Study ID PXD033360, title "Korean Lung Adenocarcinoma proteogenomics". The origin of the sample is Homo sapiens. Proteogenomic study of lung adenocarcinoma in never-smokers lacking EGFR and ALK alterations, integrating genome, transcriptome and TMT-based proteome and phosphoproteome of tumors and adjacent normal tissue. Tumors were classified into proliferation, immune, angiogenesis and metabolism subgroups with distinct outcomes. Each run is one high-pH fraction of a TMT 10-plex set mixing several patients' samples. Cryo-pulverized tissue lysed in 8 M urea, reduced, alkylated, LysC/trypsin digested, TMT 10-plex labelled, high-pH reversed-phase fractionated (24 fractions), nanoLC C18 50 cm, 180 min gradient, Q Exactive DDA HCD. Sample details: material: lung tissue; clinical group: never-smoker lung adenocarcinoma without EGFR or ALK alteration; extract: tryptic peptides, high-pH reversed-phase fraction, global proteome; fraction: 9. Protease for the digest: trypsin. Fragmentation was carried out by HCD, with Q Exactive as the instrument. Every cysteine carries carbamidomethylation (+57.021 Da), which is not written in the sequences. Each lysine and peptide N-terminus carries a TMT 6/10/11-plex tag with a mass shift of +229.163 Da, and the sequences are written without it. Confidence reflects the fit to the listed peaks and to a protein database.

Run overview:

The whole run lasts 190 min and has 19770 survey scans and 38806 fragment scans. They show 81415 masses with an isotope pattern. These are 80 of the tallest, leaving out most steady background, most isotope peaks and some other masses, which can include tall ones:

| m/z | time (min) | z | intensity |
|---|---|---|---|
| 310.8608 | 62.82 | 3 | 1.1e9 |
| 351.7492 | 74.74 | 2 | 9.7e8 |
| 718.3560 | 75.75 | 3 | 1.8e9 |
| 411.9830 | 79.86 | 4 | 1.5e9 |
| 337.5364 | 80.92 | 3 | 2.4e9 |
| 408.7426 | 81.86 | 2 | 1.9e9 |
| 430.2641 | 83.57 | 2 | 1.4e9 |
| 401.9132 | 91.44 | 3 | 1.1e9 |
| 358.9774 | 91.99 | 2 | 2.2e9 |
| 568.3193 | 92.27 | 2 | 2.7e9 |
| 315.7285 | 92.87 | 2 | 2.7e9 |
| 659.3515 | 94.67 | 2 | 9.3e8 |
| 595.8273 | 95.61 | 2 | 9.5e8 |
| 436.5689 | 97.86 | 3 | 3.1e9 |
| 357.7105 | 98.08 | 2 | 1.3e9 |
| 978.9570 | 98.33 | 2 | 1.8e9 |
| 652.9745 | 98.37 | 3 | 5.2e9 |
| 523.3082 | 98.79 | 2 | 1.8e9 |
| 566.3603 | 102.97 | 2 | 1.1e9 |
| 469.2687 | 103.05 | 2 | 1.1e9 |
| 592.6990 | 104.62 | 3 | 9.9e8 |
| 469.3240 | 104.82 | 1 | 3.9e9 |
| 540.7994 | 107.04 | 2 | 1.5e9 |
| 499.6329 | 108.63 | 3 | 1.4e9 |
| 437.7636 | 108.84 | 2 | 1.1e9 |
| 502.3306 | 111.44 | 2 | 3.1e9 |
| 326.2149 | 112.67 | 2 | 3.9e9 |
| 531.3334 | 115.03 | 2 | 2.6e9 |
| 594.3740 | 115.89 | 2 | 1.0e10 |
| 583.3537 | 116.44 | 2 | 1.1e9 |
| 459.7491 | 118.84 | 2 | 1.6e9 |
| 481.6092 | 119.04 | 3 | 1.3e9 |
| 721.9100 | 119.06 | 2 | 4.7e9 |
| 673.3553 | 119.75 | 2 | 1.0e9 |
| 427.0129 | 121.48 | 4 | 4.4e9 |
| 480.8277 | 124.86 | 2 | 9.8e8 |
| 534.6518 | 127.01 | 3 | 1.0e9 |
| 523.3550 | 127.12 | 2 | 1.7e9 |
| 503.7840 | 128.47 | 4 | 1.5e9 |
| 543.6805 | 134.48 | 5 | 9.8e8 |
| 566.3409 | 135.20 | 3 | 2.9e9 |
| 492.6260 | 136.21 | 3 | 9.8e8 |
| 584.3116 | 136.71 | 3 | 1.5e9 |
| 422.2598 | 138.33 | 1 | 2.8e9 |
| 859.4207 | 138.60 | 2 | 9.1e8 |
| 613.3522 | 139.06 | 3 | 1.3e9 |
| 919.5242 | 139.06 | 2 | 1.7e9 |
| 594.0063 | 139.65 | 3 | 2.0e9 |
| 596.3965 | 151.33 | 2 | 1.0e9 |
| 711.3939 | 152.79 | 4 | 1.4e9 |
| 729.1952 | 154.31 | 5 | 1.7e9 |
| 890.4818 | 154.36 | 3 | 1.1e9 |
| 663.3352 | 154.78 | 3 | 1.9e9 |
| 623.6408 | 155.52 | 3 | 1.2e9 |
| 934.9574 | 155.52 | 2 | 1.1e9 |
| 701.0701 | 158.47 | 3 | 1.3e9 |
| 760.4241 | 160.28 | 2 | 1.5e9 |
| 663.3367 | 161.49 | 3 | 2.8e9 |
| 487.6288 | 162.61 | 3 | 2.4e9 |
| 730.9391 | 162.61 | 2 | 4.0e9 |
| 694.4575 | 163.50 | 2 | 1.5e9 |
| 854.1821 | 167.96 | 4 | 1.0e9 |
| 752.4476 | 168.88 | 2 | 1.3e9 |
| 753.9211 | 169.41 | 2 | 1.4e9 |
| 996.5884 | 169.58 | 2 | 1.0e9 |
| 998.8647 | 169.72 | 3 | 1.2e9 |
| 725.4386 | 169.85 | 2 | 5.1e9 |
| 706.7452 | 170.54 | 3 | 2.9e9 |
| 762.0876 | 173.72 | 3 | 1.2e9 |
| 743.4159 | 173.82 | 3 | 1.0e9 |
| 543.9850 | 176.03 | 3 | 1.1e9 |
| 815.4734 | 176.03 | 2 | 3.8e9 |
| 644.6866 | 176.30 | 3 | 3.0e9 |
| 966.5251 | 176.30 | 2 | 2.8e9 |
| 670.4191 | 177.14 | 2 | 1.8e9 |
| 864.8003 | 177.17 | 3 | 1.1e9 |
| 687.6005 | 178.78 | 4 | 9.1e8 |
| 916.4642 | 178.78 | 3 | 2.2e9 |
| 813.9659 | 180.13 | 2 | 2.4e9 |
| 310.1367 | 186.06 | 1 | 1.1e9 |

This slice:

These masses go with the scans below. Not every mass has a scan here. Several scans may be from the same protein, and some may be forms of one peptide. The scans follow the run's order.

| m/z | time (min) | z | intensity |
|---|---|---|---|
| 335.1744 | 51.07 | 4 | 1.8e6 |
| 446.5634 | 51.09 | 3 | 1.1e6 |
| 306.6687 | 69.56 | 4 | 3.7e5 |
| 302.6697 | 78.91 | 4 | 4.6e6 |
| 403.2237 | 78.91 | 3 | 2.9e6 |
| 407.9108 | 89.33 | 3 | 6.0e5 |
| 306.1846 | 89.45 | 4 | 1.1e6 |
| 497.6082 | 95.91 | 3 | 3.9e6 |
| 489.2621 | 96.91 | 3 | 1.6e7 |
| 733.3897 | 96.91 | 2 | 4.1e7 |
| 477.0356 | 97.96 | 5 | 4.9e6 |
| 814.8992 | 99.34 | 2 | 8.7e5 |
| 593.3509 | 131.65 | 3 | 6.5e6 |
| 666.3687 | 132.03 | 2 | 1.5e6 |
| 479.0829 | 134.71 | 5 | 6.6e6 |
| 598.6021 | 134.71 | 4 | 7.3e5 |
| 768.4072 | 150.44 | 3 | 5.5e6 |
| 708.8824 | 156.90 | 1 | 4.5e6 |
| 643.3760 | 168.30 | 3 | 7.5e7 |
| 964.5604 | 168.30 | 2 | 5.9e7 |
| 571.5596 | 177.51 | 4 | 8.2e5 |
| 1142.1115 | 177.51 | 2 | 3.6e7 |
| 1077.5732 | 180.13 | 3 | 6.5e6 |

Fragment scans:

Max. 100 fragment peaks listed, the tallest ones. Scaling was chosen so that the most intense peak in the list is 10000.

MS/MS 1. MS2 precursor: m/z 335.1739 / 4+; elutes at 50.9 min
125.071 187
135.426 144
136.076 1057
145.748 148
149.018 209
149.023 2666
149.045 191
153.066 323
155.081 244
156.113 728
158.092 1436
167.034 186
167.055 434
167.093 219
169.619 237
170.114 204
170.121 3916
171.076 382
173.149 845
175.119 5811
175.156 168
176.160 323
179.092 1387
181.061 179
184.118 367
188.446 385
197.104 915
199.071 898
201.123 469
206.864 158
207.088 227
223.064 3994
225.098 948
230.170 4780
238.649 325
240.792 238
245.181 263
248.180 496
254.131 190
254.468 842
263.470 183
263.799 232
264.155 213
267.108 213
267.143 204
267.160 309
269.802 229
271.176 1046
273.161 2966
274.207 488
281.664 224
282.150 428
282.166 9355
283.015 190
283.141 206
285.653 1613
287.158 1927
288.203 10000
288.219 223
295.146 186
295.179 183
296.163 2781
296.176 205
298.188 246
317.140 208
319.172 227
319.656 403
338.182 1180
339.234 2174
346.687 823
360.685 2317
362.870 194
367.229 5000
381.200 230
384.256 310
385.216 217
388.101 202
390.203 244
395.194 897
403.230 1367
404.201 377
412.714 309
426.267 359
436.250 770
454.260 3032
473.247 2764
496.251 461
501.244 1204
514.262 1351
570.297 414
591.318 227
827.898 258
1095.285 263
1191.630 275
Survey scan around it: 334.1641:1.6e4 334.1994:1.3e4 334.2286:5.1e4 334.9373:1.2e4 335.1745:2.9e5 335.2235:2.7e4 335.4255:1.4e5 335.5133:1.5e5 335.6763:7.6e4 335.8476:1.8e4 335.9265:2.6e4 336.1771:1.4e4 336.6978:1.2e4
Peak identities:
158.092: y1-NH3
175.119: y1
184.118: b1++
197.104: internal-SH-CO
207.088: internal-SH-H2O
225.098: internal-SH
230.170: cleaved tag
240.792: b4+++
267.108: internal-HE
269.802: b5+++
271.176: y2-NH3
287.158: b3-H2O++
288.203: y2
296.163: b3++
339.234: a1
360.685: b4++
367.229: b1
385.216: y3-H2O
395.194: b5-H2O++
403.230: y3
404.201: b5++
426.267: a2
436.250: b2-H2O
454.260: b2
514.262: y4-NH3
591.318: b3
Top hit: HSHESQDLR (0.99)
Protein: Histidine-rich glycoprotein (HRG, P04196)

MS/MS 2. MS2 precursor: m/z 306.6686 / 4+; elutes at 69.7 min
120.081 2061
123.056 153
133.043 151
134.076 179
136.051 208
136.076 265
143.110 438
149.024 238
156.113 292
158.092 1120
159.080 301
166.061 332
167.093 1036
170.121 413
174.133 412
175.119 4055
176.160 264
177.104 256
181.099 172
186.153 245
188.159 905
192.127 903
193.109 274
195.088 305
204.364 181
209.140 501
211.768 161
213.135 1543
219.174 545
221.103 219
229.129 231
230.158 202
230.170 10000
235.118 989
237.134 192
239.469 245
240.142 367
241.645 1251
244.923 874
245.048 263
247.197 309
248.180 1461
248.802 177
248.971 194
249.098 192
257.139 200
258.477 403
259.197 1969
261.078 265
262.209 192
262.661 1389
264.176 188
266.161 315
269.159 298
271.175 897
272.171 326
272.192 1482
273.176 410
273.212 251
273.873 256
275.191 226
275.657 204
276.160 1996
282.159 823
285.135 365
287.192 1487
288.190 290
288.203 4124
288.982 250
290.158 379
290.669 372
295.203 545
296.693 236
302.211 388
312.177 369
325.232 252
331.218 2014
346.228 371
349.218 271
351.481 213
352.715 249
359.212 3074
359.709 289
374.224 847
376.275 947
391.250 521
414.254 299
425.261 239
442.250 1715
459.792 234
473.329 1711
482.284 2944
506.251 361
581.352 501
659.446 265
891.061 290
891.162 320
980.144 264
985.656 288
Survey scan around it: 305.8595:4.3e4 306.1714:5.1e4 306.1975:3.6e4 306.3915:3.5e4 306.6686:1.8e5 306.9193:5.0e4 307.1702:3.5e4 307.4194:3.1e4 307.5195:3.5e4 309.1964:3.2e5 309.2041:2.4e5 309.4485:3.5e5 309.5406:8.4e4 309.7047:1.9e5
Peak identities:
158.092: y1-NH3
175.119: y1
213.135: y3++
230.170: cleaved tag
240.142: y6+++
241.645: y4++
271.175: y2-NH3
288.203: y2
290.669: p-CH4SO++++
331.218: a1
359.212: b1
359.709: y6++
425.261: y3
442.250: b2-CH4SO
482.284: y4
506.251: b2
581.352: y5
Top hit: EM[+15.9949]HVGHLR (0.99)
Protein: Arginine--tRNA ligase, cytoplasmic (RARS1, P54136)

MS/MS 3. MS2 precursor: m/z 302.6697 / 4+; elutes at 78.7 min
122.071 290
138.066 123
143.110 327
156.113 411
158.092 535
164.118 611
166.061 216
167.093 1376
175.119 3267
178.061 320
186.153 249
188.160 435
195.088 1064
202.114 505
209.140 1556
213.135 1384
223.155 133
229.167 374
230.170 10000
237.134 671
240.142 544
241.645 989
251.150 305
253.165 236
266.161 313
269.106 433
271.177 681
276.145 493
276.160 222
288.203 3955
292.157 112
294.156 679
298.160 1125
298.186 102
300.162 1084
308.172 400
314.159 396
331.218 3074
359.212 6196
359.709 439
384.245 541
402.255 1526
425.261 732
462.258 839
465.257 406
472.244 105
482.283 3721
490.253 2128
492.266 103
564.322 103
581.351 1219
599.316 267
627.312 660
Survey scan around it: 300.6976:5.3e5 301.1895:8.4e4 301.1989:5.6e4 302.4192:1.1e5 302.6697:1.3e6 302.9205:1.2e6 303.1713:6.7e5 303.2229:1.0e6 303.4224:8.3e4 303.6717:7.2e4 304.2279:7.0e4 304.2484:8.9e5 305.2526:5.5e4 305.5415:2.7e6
Relative to scan 2, the neutral mass is about 16.00 Da lighter. Shared peaks include scan 2's y2, y3, y3++, y4, y4++, y5, y6++ and y6+++. Shifted by that mass: scan 2's b2 to 490.253.
Peak identities:
158.092: y1-NH3
167.093: internal-GH-CO
175.119: y1
195.088: internal-GH
209.140: internal-HV-CO
213.135: y3++
223.155: internal-HL-CO
230.170: cleaved tag
237.134: internal-HV
240.142: y6+++
241.645: y4++
251.150: internal-HL
269.106: internal-MH
271.177: y2-NH3
288.203: y2
294.156: internal-HVG
308.172: internal-GHL
314.159: b3++
331.218: a1
359.212: b1
359.709: y6++
425.261: y3
462.258: a2
465.257: y4-NH3
472.244: b2-H2O
482.283: y4
490.253: b2
564.322: y5-NH3
581.351: y5
599.316: a3
627.312: b3
Top hit: EMHVGHLR (0.99)
Protein: Arginine--tRNA ligase, cytoplasmic (RARS1, P54136)

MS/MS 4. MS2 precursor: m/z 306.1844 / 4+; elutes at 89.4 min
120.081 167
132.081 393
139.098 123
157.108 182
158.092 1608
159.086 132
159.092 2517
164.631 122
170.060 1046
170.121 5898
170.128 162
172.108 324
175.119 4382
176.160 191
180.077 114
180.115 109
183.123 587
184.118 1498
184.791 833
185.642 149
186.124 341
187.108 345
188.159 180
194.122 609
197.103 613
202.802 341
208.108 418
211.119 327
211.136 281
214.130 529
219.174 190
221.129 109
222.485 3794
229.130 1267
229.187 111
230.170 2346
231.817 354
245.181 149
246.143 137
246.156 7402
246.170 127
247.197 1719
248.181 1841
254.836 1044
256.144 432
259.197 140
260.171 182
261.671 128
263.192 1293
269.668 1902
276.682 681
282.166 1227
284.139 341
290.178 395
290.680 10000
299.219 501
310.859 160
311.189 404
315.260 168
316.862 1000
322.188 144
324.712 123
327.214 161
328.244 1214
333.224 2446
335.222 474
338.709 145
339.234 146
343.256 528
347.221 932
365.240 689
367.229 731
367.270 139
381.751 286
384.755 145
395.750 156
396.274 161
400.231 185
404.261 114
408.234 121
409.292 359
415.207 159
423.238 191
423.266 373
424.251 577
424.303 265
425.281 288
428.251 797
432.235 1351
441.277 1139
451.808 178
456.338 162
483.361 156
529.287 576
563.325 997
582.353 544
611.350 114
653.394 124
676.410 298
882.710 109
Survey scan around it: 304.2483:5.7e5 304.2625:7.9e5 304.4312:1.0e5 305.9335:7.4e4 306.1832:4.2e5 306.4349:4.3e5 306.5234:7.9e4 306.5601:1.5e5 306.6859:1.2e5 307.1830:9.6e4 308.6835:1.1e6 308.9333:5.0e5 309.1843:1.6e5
Peak identities:
157.108: y1-H2O
158.092: y1-NH3
159.092: W immonium
175.119: y1
184.118: b1++
194.122: b3+++
208.108: y3-NH3++
214.130: internal-GR
229.130: y2-NH3
230.170: cleaved tag
231.817: b4+++
246.156: y2
256.144: internal-PW-CO
282.166: b3-NH3++
284.139: internal-PW
290.680: b3++
327.214: internal-GRL
338.709: b4-NH3++
339.234: a1
347.221: b4++
367.229: b1
395.750: b5++
415.207: y3-NH3
424.251: b2
428.251: y7++
432.235: y3
529.287: y4
563.325: b3-NH3
676.410: b4-NH3
Top hit: HGRLPWAR (0.99)
Protein: Glutathione hydrolase 1 proenzyme (GGT1, P19440) (or a close relative)

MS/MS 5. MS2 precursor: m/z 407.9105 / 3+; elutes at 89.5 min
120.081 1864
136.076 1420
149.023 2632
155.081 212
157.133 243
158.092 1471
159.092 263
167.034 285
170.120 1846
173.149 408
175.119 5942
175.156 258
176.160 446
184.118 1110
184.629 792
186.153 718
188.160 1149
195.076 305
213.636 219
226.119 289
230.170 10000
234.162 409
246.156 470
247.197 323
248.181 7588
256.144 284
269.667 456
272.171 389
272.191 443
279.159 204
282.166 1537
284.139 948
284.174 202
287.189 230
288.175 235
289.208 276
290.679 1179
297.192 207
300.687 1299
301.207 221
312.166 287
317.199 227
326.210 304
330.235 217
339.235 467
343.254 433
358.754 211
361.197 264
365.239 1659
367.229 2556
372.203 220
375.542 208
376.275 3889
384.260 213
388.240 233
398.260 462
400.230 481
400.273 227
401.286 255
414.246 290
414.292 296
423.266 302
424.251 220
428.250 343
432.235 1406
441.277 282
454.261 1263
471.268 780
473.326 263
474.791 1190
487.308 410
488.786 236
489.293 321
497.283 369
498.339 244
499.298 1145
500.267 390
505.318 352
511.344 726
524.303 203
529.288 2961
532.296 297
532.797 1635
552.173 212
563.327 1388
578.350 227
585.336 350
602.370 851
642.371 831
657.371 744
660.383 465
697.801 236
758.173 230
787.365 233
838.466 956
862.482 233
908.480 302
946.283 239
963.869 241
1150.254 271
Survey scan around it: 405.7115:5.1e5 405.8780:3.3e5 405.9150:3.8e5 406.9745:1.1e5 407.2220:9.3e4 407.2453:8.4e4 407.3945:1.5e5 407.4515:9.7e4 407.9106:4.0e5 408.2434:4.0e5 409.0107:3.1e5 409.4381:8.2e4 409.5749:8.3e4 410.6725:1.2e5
The same neutral mass as scan 4, in a different charge state and at about the same time. Shared peaks include scan 4's b1++, b2, b3++, y1, y2, y3, y4 and y7++.
Peak identities:
158.092: y1-NH3
159.092: W immonium
175.119: y1
184.118: b1++
230.170: cleaved tag
246.156: y2
282.166: b3-NH3++
290.679: b3++
339.235: a1
367.229: b1
424.251: b2
428.250: y7++
432.235: y3
488.786: b6++
524.303: b7++
529.288: y4
563.327: b3-NH3
642.371: y5
838.466: y7-NH3
Top hit: HGRLPWAR (0.99)
Protein: Glutathione hydrolase 1 proenzyme (GGT1, P19440) (or a close relative)

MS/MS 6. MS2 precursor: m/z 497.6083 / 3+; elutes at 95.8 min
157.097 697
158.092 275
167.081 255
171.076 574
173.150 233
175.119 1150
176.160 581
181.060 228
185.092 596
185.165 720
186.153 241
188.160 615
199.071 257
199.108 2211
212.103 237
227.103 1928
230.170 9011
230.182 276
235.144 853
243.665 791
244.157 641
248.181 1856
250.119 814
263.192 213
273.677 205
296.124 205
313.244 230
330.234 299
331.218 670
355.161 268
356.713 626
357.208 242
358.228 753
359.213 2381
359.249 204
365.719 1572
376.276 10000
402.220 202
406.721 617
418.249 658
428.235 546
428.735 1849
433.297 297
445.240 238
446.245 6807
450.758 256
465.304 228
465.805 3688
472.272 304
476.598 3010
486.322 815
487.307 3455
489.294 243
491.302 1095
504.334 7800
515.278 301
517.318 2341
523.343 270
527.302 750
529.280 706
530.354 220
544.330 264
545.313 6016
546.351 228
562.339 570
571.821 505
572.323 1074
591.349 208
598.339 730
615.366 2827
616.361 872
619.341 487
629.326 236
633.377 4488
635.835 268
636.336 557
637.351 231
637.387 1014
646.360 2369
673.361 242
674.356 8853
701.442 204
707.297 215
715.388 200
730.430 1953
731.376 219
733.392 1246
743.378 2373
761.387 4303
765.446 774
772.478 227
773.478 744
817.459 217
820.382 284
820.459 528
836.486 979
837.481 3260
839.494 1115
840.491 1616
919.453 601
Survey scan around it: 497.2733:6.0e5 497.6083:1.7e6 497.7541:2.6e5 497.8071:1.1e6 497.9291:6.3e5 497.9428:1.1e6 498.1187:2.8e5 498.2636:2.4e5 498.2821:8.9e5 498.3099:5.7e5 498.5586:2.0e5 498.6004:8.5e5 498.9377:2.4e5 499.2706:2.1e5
Peak identities:
157.097: internal-SP-CO
167.081: internal-SP-H2O
185.092: internal-SP
199.108: internal-PE-CO
227.103: internal-PE
230.170: cleaved tag
244.157: y2-NH3++
331.218: a1
355.161: internal-PEQ
356.713: y4-H2O++
357.208: y4-NH3++
359.213: b1
359.249: y1-NH3
365.719: y4++
376.276: y1
418.249: a2
428.235: b2-H2O
446.245: b2
486.322: y2-H2O
487.307: y2-NH3
504.334: y2
517.318: a3
527.302: b3-H2O
545.313: b3
615.366: y3-H2O
633.377: y3
646.360: a4
674.356: b4
730.430: y4
733.392: a5
743.378: b5-H2O
761.387: b5
817.459: y5
Top hit: ESVESPEQK (0.99)
Protein: Glutathione hydrolase 1 proenzyme (GGT1, P19440)

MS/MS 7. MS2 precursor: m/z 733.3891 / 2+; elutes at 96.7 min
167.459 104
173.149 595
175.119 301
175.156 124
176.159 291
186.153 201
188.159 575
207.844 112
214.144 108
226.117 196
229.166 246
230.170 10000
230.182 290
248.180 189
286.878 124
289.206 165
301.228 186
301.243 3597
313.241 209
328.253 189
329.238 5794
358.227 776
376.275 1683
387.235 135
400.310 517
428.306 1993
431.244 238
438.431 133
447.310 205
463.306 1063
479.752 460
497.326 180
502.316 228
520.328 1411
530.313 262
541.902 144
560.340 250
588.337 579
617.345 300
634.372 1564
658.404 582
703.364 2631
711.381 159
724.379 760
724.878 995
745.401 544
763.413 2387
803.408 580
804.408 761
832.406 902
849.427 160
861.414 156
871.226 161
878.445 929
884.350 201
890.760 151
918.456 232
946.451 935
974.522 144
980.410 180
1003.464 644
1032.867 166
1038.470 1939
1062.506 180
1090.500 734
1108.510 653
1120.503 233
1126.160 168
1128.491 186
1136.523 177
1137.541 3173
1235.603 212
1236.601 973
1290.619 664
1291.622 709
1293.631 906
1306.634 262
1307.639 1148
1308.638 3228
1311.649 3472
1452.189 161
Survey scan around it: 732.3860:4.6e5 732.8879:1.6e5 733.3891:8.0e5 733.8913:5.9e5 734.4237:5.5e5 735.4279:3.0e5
Peak identities:
230.170: cleaved tag
301.243: a1
329.238: b1
376.275: y1
400.310: a2
428.306: b2
463.306: y2
502.316: y3-H2O
520.328: y3
560.340: a3
588.337: b3
617.345: y4-NH3
634.372: y4
703.364: b4
724.379: p-H2O++
724.878: p-NH3++
745.401: y5-H2O
763.413: y5
804.408: a5
832.406: b5
861.414: y6-NH3
878.445: y6
918.456: a6
946.451: b6
1003.464: b7
1038.470: y7
1062.506: a8
1090.500: b8
1120.503: y8-NH3
1137.541: y8
Top hit: VVCDENGSK (0.99)
Protein: Polyadenylate-binding protein 1 (PABPC1, P11940) (or a close relative)

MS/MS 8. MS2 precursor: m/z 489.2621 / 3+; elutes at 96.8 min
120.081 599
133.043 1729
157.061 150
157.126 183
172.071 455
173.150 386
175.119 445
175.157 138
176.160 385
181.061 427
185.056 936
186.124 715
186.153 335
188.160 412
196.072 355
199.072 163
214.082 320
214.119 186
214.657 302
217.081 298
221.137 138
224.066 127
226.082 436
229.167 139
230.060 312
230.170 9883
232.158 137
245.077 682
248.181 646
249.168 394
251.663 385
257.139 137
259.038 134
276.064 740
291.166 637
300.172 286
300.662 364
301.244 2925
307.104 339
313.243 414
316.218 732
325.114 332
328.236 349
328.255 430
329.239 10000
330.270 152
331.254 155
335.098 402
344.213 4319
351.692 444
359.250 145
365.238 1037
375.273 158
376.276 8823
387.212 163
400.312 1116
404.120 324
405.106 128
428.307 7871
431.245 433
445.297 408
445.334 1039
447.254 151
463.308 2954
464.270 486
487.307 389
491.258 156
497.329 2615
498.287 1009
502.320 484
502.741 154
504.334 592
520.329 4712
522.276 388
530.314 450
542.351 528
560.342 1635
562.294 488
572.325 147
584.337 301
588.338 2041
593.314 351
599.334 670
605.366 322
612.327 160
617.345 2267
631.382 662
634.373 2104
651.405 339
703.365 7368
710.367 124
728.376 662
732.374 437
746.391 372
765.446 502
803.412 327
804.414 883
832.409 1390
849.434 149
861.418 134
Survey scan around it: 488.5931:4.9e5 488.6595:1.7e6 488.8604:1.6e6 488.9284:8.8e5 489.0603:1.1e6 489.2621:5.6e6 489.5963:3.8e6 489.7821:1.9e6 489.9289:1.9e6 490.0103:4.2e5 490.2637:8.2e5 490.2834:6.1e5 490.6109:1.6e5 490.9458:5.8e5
Same neutral mass as scan 7, in a different charge state and at about the same time. Shared peaks include that scan's b2, b3, b4, b5, y1, y2, y3 and y4.
Peak identities:
133.043: C(cam) immonium
172.071: internal-NG
217.081: internal-DE-CO
230.170: cleaved tag
232.158: y2++
245.077: internal-DE
251.663: y3-H2O++
276.064: internal-CD
301.244: a1
329.239: b1
359.250: y1-NH3
376.276: y1
400.312: a2
405.106: internal-CDE
428.307: b2
445.297: y2-H2O
463.308: y2
502.320: y3-H2O
520.329: y3
560.342: a3
588.338: b3
617.345: y4-NH3
634.373: y4
703.365: b4
746.391: y5-NH3
804.414: a5
832.409: b5
861.418: y6-NH3
Top hit: VVCDENGSK (0.99)
Protein: Polyadenylate-binding protein 1 (PABPC1, P11940) (or a close relative)

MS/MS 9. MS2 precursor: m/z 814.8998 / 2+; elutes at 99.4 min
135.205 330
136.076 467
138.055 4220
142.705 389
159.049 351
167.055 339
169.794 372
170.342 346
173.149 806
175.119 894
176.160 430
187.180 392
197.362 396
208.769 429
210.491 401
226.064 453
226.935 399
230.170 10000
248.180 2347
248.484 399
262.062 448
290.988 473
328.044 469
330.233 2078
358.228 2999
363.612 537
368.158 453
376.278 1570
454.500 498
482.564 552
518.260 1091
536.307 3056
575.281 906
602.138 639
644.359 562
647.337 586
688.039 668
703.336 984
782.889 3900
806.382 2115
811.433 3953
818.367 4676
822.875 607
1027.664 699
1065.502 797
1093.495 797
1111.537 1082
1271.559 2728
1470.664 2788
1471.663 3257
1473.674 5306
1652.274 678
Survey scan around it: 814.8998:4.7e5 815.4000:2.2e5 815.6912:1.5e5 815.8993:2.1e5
Peak identities:
230.170: cleaved tag
330.233: a1
358.228: b1
376.278: y1
518.260: b2
536.307: y2
575.281: b3
647.337: y3-NH3
703.336: b4
806.382: p-NH3++
811.433: y4
818.367: b5
1065.502: a7
1093.495: b7
1111.537: y7
1271.559: y8
Top hit: QCGQDFQCK (0.99)
Protein: Complement component C8 alpha chain (C8A, P07357)

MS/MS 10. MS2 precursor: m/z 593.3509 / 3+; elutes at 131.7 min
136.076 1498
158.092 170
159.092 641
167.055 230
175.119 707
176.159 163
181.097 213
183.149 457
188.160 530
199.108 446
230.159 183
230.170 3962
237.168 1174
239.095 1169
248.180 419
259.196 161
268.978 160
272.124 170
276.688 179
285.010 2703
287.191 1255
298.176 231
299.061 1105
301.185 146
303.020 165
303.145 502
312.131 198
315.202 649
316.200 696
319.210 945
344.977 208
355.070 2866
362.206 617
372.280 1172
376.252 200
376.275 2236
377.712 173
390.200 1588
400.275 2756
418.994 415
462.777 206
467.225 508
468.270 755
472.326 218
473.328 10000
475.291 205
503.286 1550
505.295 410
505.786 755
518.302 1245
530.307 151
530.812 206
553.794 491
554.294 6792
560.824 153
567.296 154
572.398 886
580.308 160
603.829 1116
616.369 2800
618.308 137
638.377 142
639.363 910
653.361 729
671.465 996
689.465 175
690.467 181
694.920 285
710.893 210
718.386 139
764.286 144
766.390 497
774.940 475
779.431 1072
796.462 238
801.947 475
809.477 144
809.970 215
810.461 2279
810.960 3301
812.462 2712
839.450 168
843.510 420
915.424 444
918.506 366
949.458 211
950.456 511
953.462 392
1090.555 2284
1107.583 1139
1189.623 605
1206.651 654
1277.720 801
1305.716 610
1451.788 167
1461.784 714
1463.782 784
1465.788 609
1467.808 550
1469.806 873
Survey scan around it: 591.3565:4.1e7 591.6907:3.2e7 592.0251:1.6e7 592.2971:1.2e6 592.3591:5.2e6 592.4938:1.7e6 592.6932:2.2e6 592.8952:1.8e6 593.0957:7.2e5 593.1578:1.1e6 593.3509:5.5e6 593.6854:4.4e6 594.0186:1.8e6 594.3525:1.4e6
Peak identities:
136.076: Y immonium
230.170: cleaved tag
237.168: y2++
272.124: internal-GDV
362.206: a1
376.275: y1
390.200: b1
468.270: b5++
473.328: y2
475.291: a2
503.286: b2
554.294: b7++
572.398: y3
603.829: b8++
616.369: b3
653.361: b9++
671.465: y4
694.920: y10++
779.431: b4
843.510: y6
918.506: b5-NH3
1090.555: b7-NH3
1107.583: b7
1189.623: b8-NH3
1206.651: b8
1277.720: a9
1305.716: b9
Top hit: CLLYRGDVVPK (0.99)
Protein: Tubulin alpha-1B chain (TUBA1B, P68363) (or a close relative)

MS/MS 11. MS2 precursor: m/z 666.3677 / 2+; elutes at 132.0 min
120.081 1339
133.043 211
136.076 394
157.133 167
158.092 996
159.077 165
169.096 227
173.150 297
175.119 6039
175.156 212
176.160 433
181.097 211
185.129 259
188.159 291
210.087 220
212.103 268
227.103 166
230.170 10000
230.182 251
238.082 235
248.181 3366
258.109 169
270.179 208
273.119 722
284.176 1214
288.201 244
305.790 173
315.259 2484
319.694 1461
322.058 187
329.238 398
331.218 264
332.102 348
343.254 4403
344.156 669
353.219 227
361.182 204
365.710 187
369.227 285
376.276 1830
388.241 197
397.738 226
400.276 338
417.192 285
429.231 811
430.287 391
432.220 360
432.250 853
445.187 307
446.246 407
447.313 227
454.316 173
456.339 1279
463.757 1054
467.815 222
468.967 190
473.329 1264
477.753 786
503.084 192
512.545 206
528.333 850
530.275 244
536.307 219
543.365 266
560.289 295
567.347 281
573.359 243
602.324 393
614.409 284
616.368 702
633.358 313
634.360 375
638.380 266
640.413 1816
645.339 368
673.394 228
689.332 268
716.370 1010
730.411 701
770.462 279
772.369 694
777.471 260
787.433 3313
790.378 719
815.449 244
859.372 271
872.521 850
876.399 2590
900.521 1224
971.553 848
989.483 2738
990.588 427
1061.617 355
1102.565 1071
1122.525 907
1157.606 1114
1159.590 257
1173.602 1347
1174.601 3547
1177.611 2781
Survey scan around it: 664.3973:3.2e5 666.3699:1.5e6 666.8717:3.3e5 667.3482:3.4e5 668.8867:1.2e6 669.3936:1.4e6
Peak identities:
133.043: C(cam) immonium
158.092: y1-NH3
175.119: y1
230.170: cleaved tag
258.109: internal-AAD
273.119: y2-NH3
315.259: a1
332.102: internal-CGGG
343.254: b1
344.156: y3-NH3
361.182: y3
432.220: y4
456.339: b2
602.324: y6
616.368: b3
673.394: b4
716.370: y8
730.411: b5
787.433: b6
859.372: y9-NH3
872.521: a7
876.399: y9
900.521: b7
971.553: b8
989.483: y10
Top hit: LLCGGGIAADR (0.99)
Protein: Aldehyde dehydrogenase, mitochondrial (ALDH2, P05091)

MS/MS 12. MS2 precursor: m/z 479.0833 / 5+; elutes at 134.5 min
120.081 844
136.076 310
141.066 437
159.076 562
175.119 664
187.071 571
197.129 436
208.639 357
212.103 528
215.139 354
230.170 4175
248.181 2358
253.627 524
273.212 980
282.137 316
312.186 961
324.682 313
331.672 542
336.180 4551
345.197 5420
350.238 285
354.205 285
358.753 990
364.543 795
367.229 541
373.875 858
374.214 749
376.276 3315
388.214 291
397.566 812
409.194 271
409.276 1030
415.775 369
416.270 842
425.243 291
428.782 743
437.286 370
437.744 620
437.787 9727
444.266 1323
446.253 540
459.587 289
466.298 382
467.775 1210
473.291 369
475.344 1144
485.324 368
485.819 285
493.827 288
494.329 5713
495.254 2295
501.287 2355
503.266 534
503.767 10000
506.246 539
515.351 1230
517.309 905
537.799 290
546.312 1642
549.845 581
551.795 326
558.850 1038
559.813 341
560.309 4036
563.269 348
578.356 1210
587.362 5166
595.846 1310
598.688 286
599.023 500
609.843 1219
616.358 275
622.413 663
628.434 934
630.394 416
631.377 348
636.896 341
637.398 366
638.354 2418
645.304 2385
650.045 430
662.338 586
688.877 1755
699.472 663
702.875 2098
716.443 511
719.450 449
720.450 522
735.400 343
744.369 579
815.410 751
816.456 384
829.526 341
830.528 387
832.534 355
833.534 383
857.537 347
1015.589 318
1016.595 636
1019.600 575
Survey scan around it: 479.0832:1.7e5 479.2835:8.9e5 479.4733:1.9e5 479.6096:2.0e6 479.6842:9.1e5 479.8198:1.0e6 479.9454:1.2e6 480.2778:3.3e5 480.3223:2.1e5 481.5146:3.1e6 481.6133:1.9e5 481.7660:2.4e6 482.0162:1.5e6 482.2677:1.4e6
Peak identities:
141.066: internal-GT-H2O
159.076: internal-GT
187.071: internal-GE
230.170: cleaved tag
336.180: b7+++
345.197: b1
350.238: y4-NH3++
358.753: y4++
373.875: b8+++
376.276: y1
409.194: internal-HRD
409.276: y5++
416.270: a2
428.782: y6-H2O++
437.744: b6-NH3++
437.787: y6++
444.266: b2
446.253: b6++
473.291: a3
485.324: y7-H2O++
485.819: y7-NH3++
494.329: y7++
495.254: b7-NH3++
501.287: b3
503.767: b7++
506.246: internal-PHRD
515.351: y2-NH3
549.845: y8-H2O++
551.795: b8-NH3++
558.850: y8++
560.309: b8++
578.356: y9-H2O++
587.362: y9++
598.688: y14+++
599.023: y14+++ 13C
609.843: b9++
628.434: y3-NH3
636.896: y10++
637.398: y10++ 13C
638.354: b10++
650.045: y16+++
699.472: y4-NH3
702.875: b11++
735.400: b5
857.537: y6-NH3
1015.589: y17-NH3++
Top hit: DVGPHRDLVGELGTALRK (0.99)
Protein: Tissue alpha-L-fucosidase (FUCA1, P04066)

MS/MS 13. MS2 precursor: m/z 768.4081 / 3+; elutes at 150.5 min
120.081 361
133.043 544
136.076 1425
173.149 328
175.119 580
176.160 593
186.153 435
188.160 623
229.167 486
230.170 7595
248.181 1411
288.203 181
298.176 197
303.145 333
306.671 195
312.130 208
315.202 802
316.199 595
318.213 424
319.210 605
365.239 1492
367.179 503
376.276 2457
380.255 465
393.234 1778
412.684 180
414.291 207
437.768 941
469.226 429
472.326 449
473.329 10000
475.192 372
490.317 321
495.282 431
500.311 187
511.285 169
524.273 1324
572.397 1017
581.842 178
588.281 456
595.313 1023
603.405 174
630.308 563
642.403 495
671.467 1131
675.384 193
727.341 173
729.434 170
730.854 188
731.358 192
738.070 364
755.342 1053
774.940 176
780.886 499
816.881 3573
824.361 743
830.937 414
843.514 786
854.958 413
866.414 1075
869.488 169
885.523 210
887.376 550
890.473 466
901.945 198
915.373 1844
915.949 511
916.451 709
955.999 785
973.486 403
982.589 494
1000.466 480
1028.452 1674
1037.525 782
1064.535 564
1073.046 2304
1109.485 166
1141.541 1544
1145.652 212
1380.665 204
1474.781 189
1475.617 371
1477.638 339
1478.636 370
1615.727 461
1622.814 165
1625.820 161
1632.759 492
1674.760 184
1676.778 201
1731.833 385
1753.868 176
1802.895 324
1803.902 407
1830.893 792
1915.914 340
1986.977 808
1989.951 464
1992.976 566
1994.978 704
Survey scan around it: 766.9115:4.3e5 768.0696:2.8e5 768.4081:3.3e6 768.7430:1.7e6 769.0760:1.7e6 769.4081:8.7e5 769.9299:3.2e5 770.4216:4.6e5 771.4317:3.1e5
Relative to scan 10, this peptide measures about 525.17 Da heavier. Recurring here: scan 10's y1, y2, y3, y4 and y6. Moved by the same mass, divided by the ion's charge: scan 10's b1 to 915.373 (b5 here), b2 to 1028.452 (b6 here), b3 to 1141.541 (b7 here), b5++ to 730.854 (b9++ here), b7 to 1632.759 (b11 here).
Peak identities:
133.043: C(cam) immonium
136.076: Y immonium
230.170: cleaved tag
365.239: a1
376.276: y1
393.234: b1
473.329: y2
500.311: y7++
524.273: b2
572.397: y3
581.842: y8++
595.313: b3
671.467: y4
730.854: b9++
731.358: b9++ 13C
755.342: b4
774.940: y11++
816.881: b11++
843.514: y6
854.958: y12++
866.414: b12++
887.376: a5
890.473: y13++
915.373: b5
915.949: b13++
916.451: b13++ 13C
955.999: y14++
982.589: y7-NH3
1000.466: a6
1028.452: b6
1141.541: b7
1145.652: y8-NH3
1615.727: b11-NH3
1632.759: b11
1731.833: b12
1802.895: a13
1803.902: a13 13C
1830.893: b13
Top hit: YMACCLLYRGDVVPK (0.99)
Protein: Tubulin alpha-1B chain (TUBA1B, P68363) (or a close relative)

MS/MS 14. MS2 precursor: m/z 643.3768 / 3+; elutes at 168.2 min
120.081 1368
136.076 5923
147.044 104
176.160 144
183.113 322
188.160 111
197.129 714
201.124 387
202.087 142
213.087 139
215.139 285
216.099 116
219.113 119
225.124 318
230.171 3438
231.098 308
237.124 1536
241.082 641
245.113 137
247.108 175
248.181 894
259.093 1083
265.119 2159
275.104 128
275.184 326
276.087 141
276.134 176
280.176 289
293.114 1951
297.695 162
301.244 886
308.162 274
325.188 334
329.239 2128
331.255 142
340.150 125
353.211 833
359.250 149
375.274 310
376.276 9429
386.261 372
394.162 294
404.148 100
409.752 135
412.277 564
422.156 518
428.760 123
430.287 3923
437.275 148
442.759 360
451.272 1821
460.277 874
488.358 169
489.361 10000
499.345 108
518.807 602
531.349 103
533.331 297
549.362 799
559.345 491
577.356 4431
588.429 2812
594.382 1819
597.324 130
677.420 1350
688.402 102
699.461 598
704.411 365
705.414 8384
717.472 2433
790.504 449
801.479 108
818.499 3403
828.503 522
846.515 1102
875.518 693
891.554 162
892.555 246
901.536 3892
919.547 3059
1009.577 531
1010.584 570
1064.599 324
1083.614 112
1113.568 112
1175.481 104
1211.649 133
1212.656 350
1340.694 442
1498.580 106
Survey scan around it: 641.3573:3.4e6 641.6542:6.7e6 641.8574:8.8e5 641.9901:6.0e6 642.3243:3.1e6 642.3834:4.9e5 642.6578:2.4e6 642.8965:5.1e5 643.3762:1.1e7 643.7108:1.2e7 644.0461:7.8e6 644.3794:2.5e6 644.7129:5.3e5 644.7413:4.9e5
Peak identities:
120.081: F immonium
136.076: Y immonium
197.129: internal-LT-H2O
215.139: internal-LT
230.171: cleaved tag
231.098: internal-EE-CO
237.124: internal-TY-CO
241.082: internal-EE-H2O
247.108: internal-TY-H2O
259.093: internal-EE
265.119: internal-TY
275.104: internal-YE-H2O
276.134: internal-FQ
293.114: internal-YE
301.244: a1
329.239: b1
359.250: y1-NH3
376.276: y1
394.162: internal-TYE
404.148: internal-YEE-H2O
412.277: b2-H2O
422.156: internal-YEE
430.287: b2
489.361: y2
549.362: a3
559.345: b3-H2O
577.356: b3
588.429: y3
677.420: a4
699.461: y4-H2O
705.414: b4
717.472: y4
790.504: a5
801.479: b5-NH3
818.499: b5
828.503: y5-H2O
846.515: y5
891.554: a6
901.536: b6-H2O
919.547: b6
1009.577: y6
1010.584: y6 13C
1064.599: b7-H2O
1211.649: b8
1340.694: b9
Top hit: VTFQLTYEEVLK (0.99)
Protein: Inter-alpha-trypsin inhibitor heavy chain H1 (ITIH1, P19827)

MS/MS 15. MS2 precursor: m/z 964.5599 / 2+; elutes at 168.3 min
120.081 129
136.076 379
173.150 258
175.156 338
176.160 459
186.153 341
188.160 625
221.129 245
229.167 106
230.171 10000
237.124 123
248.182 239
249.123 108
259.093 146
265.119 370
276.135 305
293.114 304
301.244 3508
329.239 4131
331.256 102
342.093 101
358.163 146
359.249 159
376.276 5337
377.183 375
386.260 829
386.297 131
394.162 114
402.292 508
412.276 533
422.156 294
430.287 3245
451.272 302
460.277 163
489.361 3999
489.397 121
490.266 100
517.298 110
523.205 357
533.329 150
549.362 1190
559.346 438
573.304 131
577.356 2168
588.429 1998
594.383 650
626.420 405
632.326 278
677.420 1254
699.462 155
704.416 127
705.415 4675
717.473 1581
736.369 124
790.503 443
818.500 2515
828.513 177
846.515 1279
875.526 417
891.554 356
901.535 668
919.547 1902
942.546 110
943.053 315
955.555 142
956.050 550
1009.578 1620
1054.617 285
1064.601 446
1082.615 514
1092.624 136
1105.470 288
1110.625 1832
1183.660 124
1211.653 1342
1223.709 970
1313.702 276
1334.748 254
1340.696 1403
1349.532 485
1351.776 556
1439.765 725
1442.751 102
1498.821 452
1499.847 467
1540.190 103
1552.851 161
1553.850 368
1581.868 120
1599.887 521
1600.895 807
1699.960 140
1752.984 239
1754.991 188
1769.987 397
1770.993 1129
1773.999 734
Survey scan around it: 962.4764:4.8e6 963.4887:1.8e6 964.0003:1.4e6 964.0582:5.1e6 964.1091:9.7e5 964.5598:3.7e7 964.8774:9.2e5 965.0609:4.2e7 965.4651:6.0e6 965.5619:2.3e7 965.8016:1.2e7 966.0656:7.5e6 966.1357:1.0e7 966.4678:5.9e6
The same neutral mass as scan 14, at another charge and at about the same time. Shared peaks include scan 14's b8, b9, y1, y2, y3, y4, y5 and y6.
Peak identities:
120.081: F immonium
136.076: Y immonium
221.129: internal-TF-CO
230.171: cleaved tag
237.124: internal-TY-CO
249.123: internal-TF
259.093: internal-EE
265.119: internal-TY
276.135: internal-FQ
293.114: internal-YE
301.244: a1
329.239: b1
358.163: internal-EEV
359.249: y1-NH3
376.276: y1
377.183: internal-TFQ
394.162: internal-TYE
402.292: a2
412.276: b2-H2O
422.156: internal-YEE
430.287: b2
489.361: y2
490.266: internal-TFQL
523.205: internal-TYEE
549.362: a3
559.346: b3-H2O
577.356: b3
588.429: y3
677.420: a4
699.462: y4-H2O
705.415: b4
717.473: y4
790.503: a5
818.500: b5
846.515: y5
891.554: a6
901.535: b6-H2O
919.547: b6
955.555: p-H2O++
956.050: p-NH3++
1009.578: y6
1054.617: a7
1064.601: b7-H2O
1082.615: b7
1092.624: y7-H2O
1110.625: y7
1183.660: a8
1211.653: b8
1223.709: y8
1334.748: y9-NH3
1340.696: b9
1351.776: y9
1439.765: b10
1552.851: b11
1581.868: y11-H2O
1599.887: y11
1600.895: y11 13C
Top hit: VTFQLTYEEVLK (0.99)
Protein: Inter-alpha-trypsin inhibitor heavy chain H1 (ITIH1, P19827)

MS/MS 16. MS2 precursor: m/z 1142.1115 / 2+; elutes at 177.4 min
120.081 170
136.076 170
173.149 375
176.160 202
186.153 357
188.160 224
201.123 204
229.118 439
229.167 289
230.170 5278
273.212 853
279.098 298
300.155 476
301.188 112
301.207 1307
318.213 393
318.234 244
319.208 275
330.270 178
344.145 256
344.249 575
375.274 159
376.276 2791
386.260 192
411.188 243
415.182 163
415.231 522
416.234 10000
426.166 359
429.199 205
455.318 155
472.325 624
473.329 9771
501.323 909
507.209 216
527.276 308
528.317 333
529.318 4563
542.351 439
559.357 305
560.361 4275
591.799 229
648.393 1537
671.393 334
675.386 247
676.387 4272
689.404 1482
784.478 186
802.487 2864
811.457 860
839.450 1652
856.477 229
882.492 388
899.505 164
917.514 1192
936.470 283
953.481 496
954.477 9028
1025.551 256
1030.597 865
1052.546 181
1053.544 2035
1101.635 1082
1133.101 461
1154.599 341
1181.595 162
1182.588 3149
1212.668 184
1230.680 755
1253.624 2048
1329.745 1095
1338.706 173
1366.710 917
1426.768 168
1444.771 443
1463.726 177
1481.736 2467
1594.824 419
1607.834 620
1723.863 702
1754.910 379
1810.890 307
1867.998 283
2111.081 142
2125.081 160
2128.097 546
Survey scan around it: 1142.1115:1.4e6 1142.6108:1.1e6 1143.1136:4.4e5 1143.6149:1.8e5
Peak identities:
120.081: F immonium
136.076: Y immonium
201.123: internal-DL-CO
229.118: internal-DL
230.170: cleaved tag
273.212: a1
279.098: internal-YD
300.155: internal-VEA
301.207: b1
344.145: internal-DVE
376.276: y1
415.182: internal-DVEA
416.234: b2
426.166: internal-FYD
429.199: internal-EALD
455.318: y2-H2O
473.329: y2
501.323: a3
507.209: internal-YDVE
529.318: b3
542.351: y3-H2O
560.361: y3
648.393: a4
671.393: y4-H2O
676.387: b4
689.404: y4
784.478: y5-H2O
802.487: y5
811.457: a5
839.450: b5
899.505: y6-H2O
917.514: y6
936.470: b6-H2O
954.477: b6
1025.551: a7
1030.597: y7
1053.544: b7
1101.635: y8
1133.101: p-H2O++
1154.599: a8
1182.588: b8
1212.668: y9-H2O
1230.680: y9
1253.624: b9
1329.745: y10
1338.706: a10
1366.710: b10
1426.768: y11-H2O
1444.771: y11
1463.726: b11-H2O
1481.736: b11
1594.824: b12
1607.834: y12
1723.863: b13
1754.910: y13
1810.890: b14
1867.998: y14
Top hit: ADLFYDVEALDLESPK (0.99)
Protein: Histidine-rich glycoprotein (HRG, P04196)

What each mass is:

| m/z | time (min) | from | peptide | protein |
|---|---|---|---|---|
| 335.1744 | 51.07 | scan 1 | HSHESQDLR | HRG |
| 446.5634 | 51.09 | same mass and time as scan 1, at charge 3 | HSHESQDLR | HRG |
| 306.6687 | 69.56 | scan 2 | EM[+15.9949]HVGHLR | RARS1 |
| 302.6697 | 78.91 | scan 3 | EMHVGHLR | RARS1 |
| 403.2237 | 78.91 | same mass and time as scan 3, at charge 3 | EMHVGHLR | RARS1 |
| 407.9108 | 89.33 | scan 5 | HGRLPWAR | GGT1 (or a close relative) |
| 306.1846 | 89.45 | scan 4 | HGRLPWAR | GGT1 (or a close relative) |
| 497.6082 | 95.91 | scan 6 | ESVESPEQK | GGT1 |
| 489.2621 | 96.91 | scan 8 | VVCDENGSK | PABPC1 (or a close relative) |
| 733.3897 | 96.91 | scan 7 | VVCDENGSK | PABPC1 (or a close relative) |
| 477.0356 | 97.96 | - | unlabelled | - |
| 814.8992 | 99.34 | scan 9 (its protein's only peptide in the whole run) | QCGQDFQCK | C8A (rests on one peptide) |
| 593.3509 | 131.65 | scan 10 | CLLYRGDVVPK | TUBA1B (or a close relative) |
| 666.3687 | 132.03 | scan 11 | LLCGGGIAADR | ALDH2 |
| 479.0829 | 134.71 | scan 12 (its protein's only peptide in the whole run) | DVGPHRDLVGELGTALRK | FUCA1 (rests on one peptide) |
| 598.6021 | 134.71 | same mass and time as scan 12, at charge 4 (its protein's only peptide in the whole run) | DVGPHRDLVGELGTALRK | FUCA1 (rests on one peptide) |
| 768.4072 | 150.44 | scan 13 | YMACCLLYRGDVVPK | TUBA1B (or a close relative) |
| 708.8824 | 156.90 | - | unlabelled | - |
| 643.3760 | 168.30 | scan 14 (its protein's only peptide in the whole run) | VTFQLTYEEVLK | ITIH1 (rests on one peptide) |
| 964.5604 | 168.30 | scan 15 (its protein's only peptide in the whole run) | VTFQLTYEEVLK | ITIH1 (rests on one peptide) |
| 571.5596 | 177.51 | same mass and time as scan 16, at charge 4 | ADLFYDVEALDLESPK | HRG |
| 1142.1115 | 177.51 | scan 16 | ADLFYDVEALDLESPK | HRG |
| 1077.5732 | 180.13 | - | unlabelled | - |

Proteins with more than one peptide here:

- Scans 1 and 16: 2 peptides of Histidine-rich glycoprotein (HRG, P04196). These scans cover residues 112-120 and 220-235 of its 525 residues.
- Scans 4, 5 and 6: 2 peptides of Glutathione hydrolase 1 proenzyme (GGT1, P19440). These scans cover residues 148-155 and 301-309 of its 569 residues. 1 of the peptides could also come from a close relative.
- Scans 10 and 13: 2 peptides of Tubulin alpha-1B chain (TUBA1B, P68363). These scans cover residues 312-326 of its 451 residues. Each could also come from a close relative.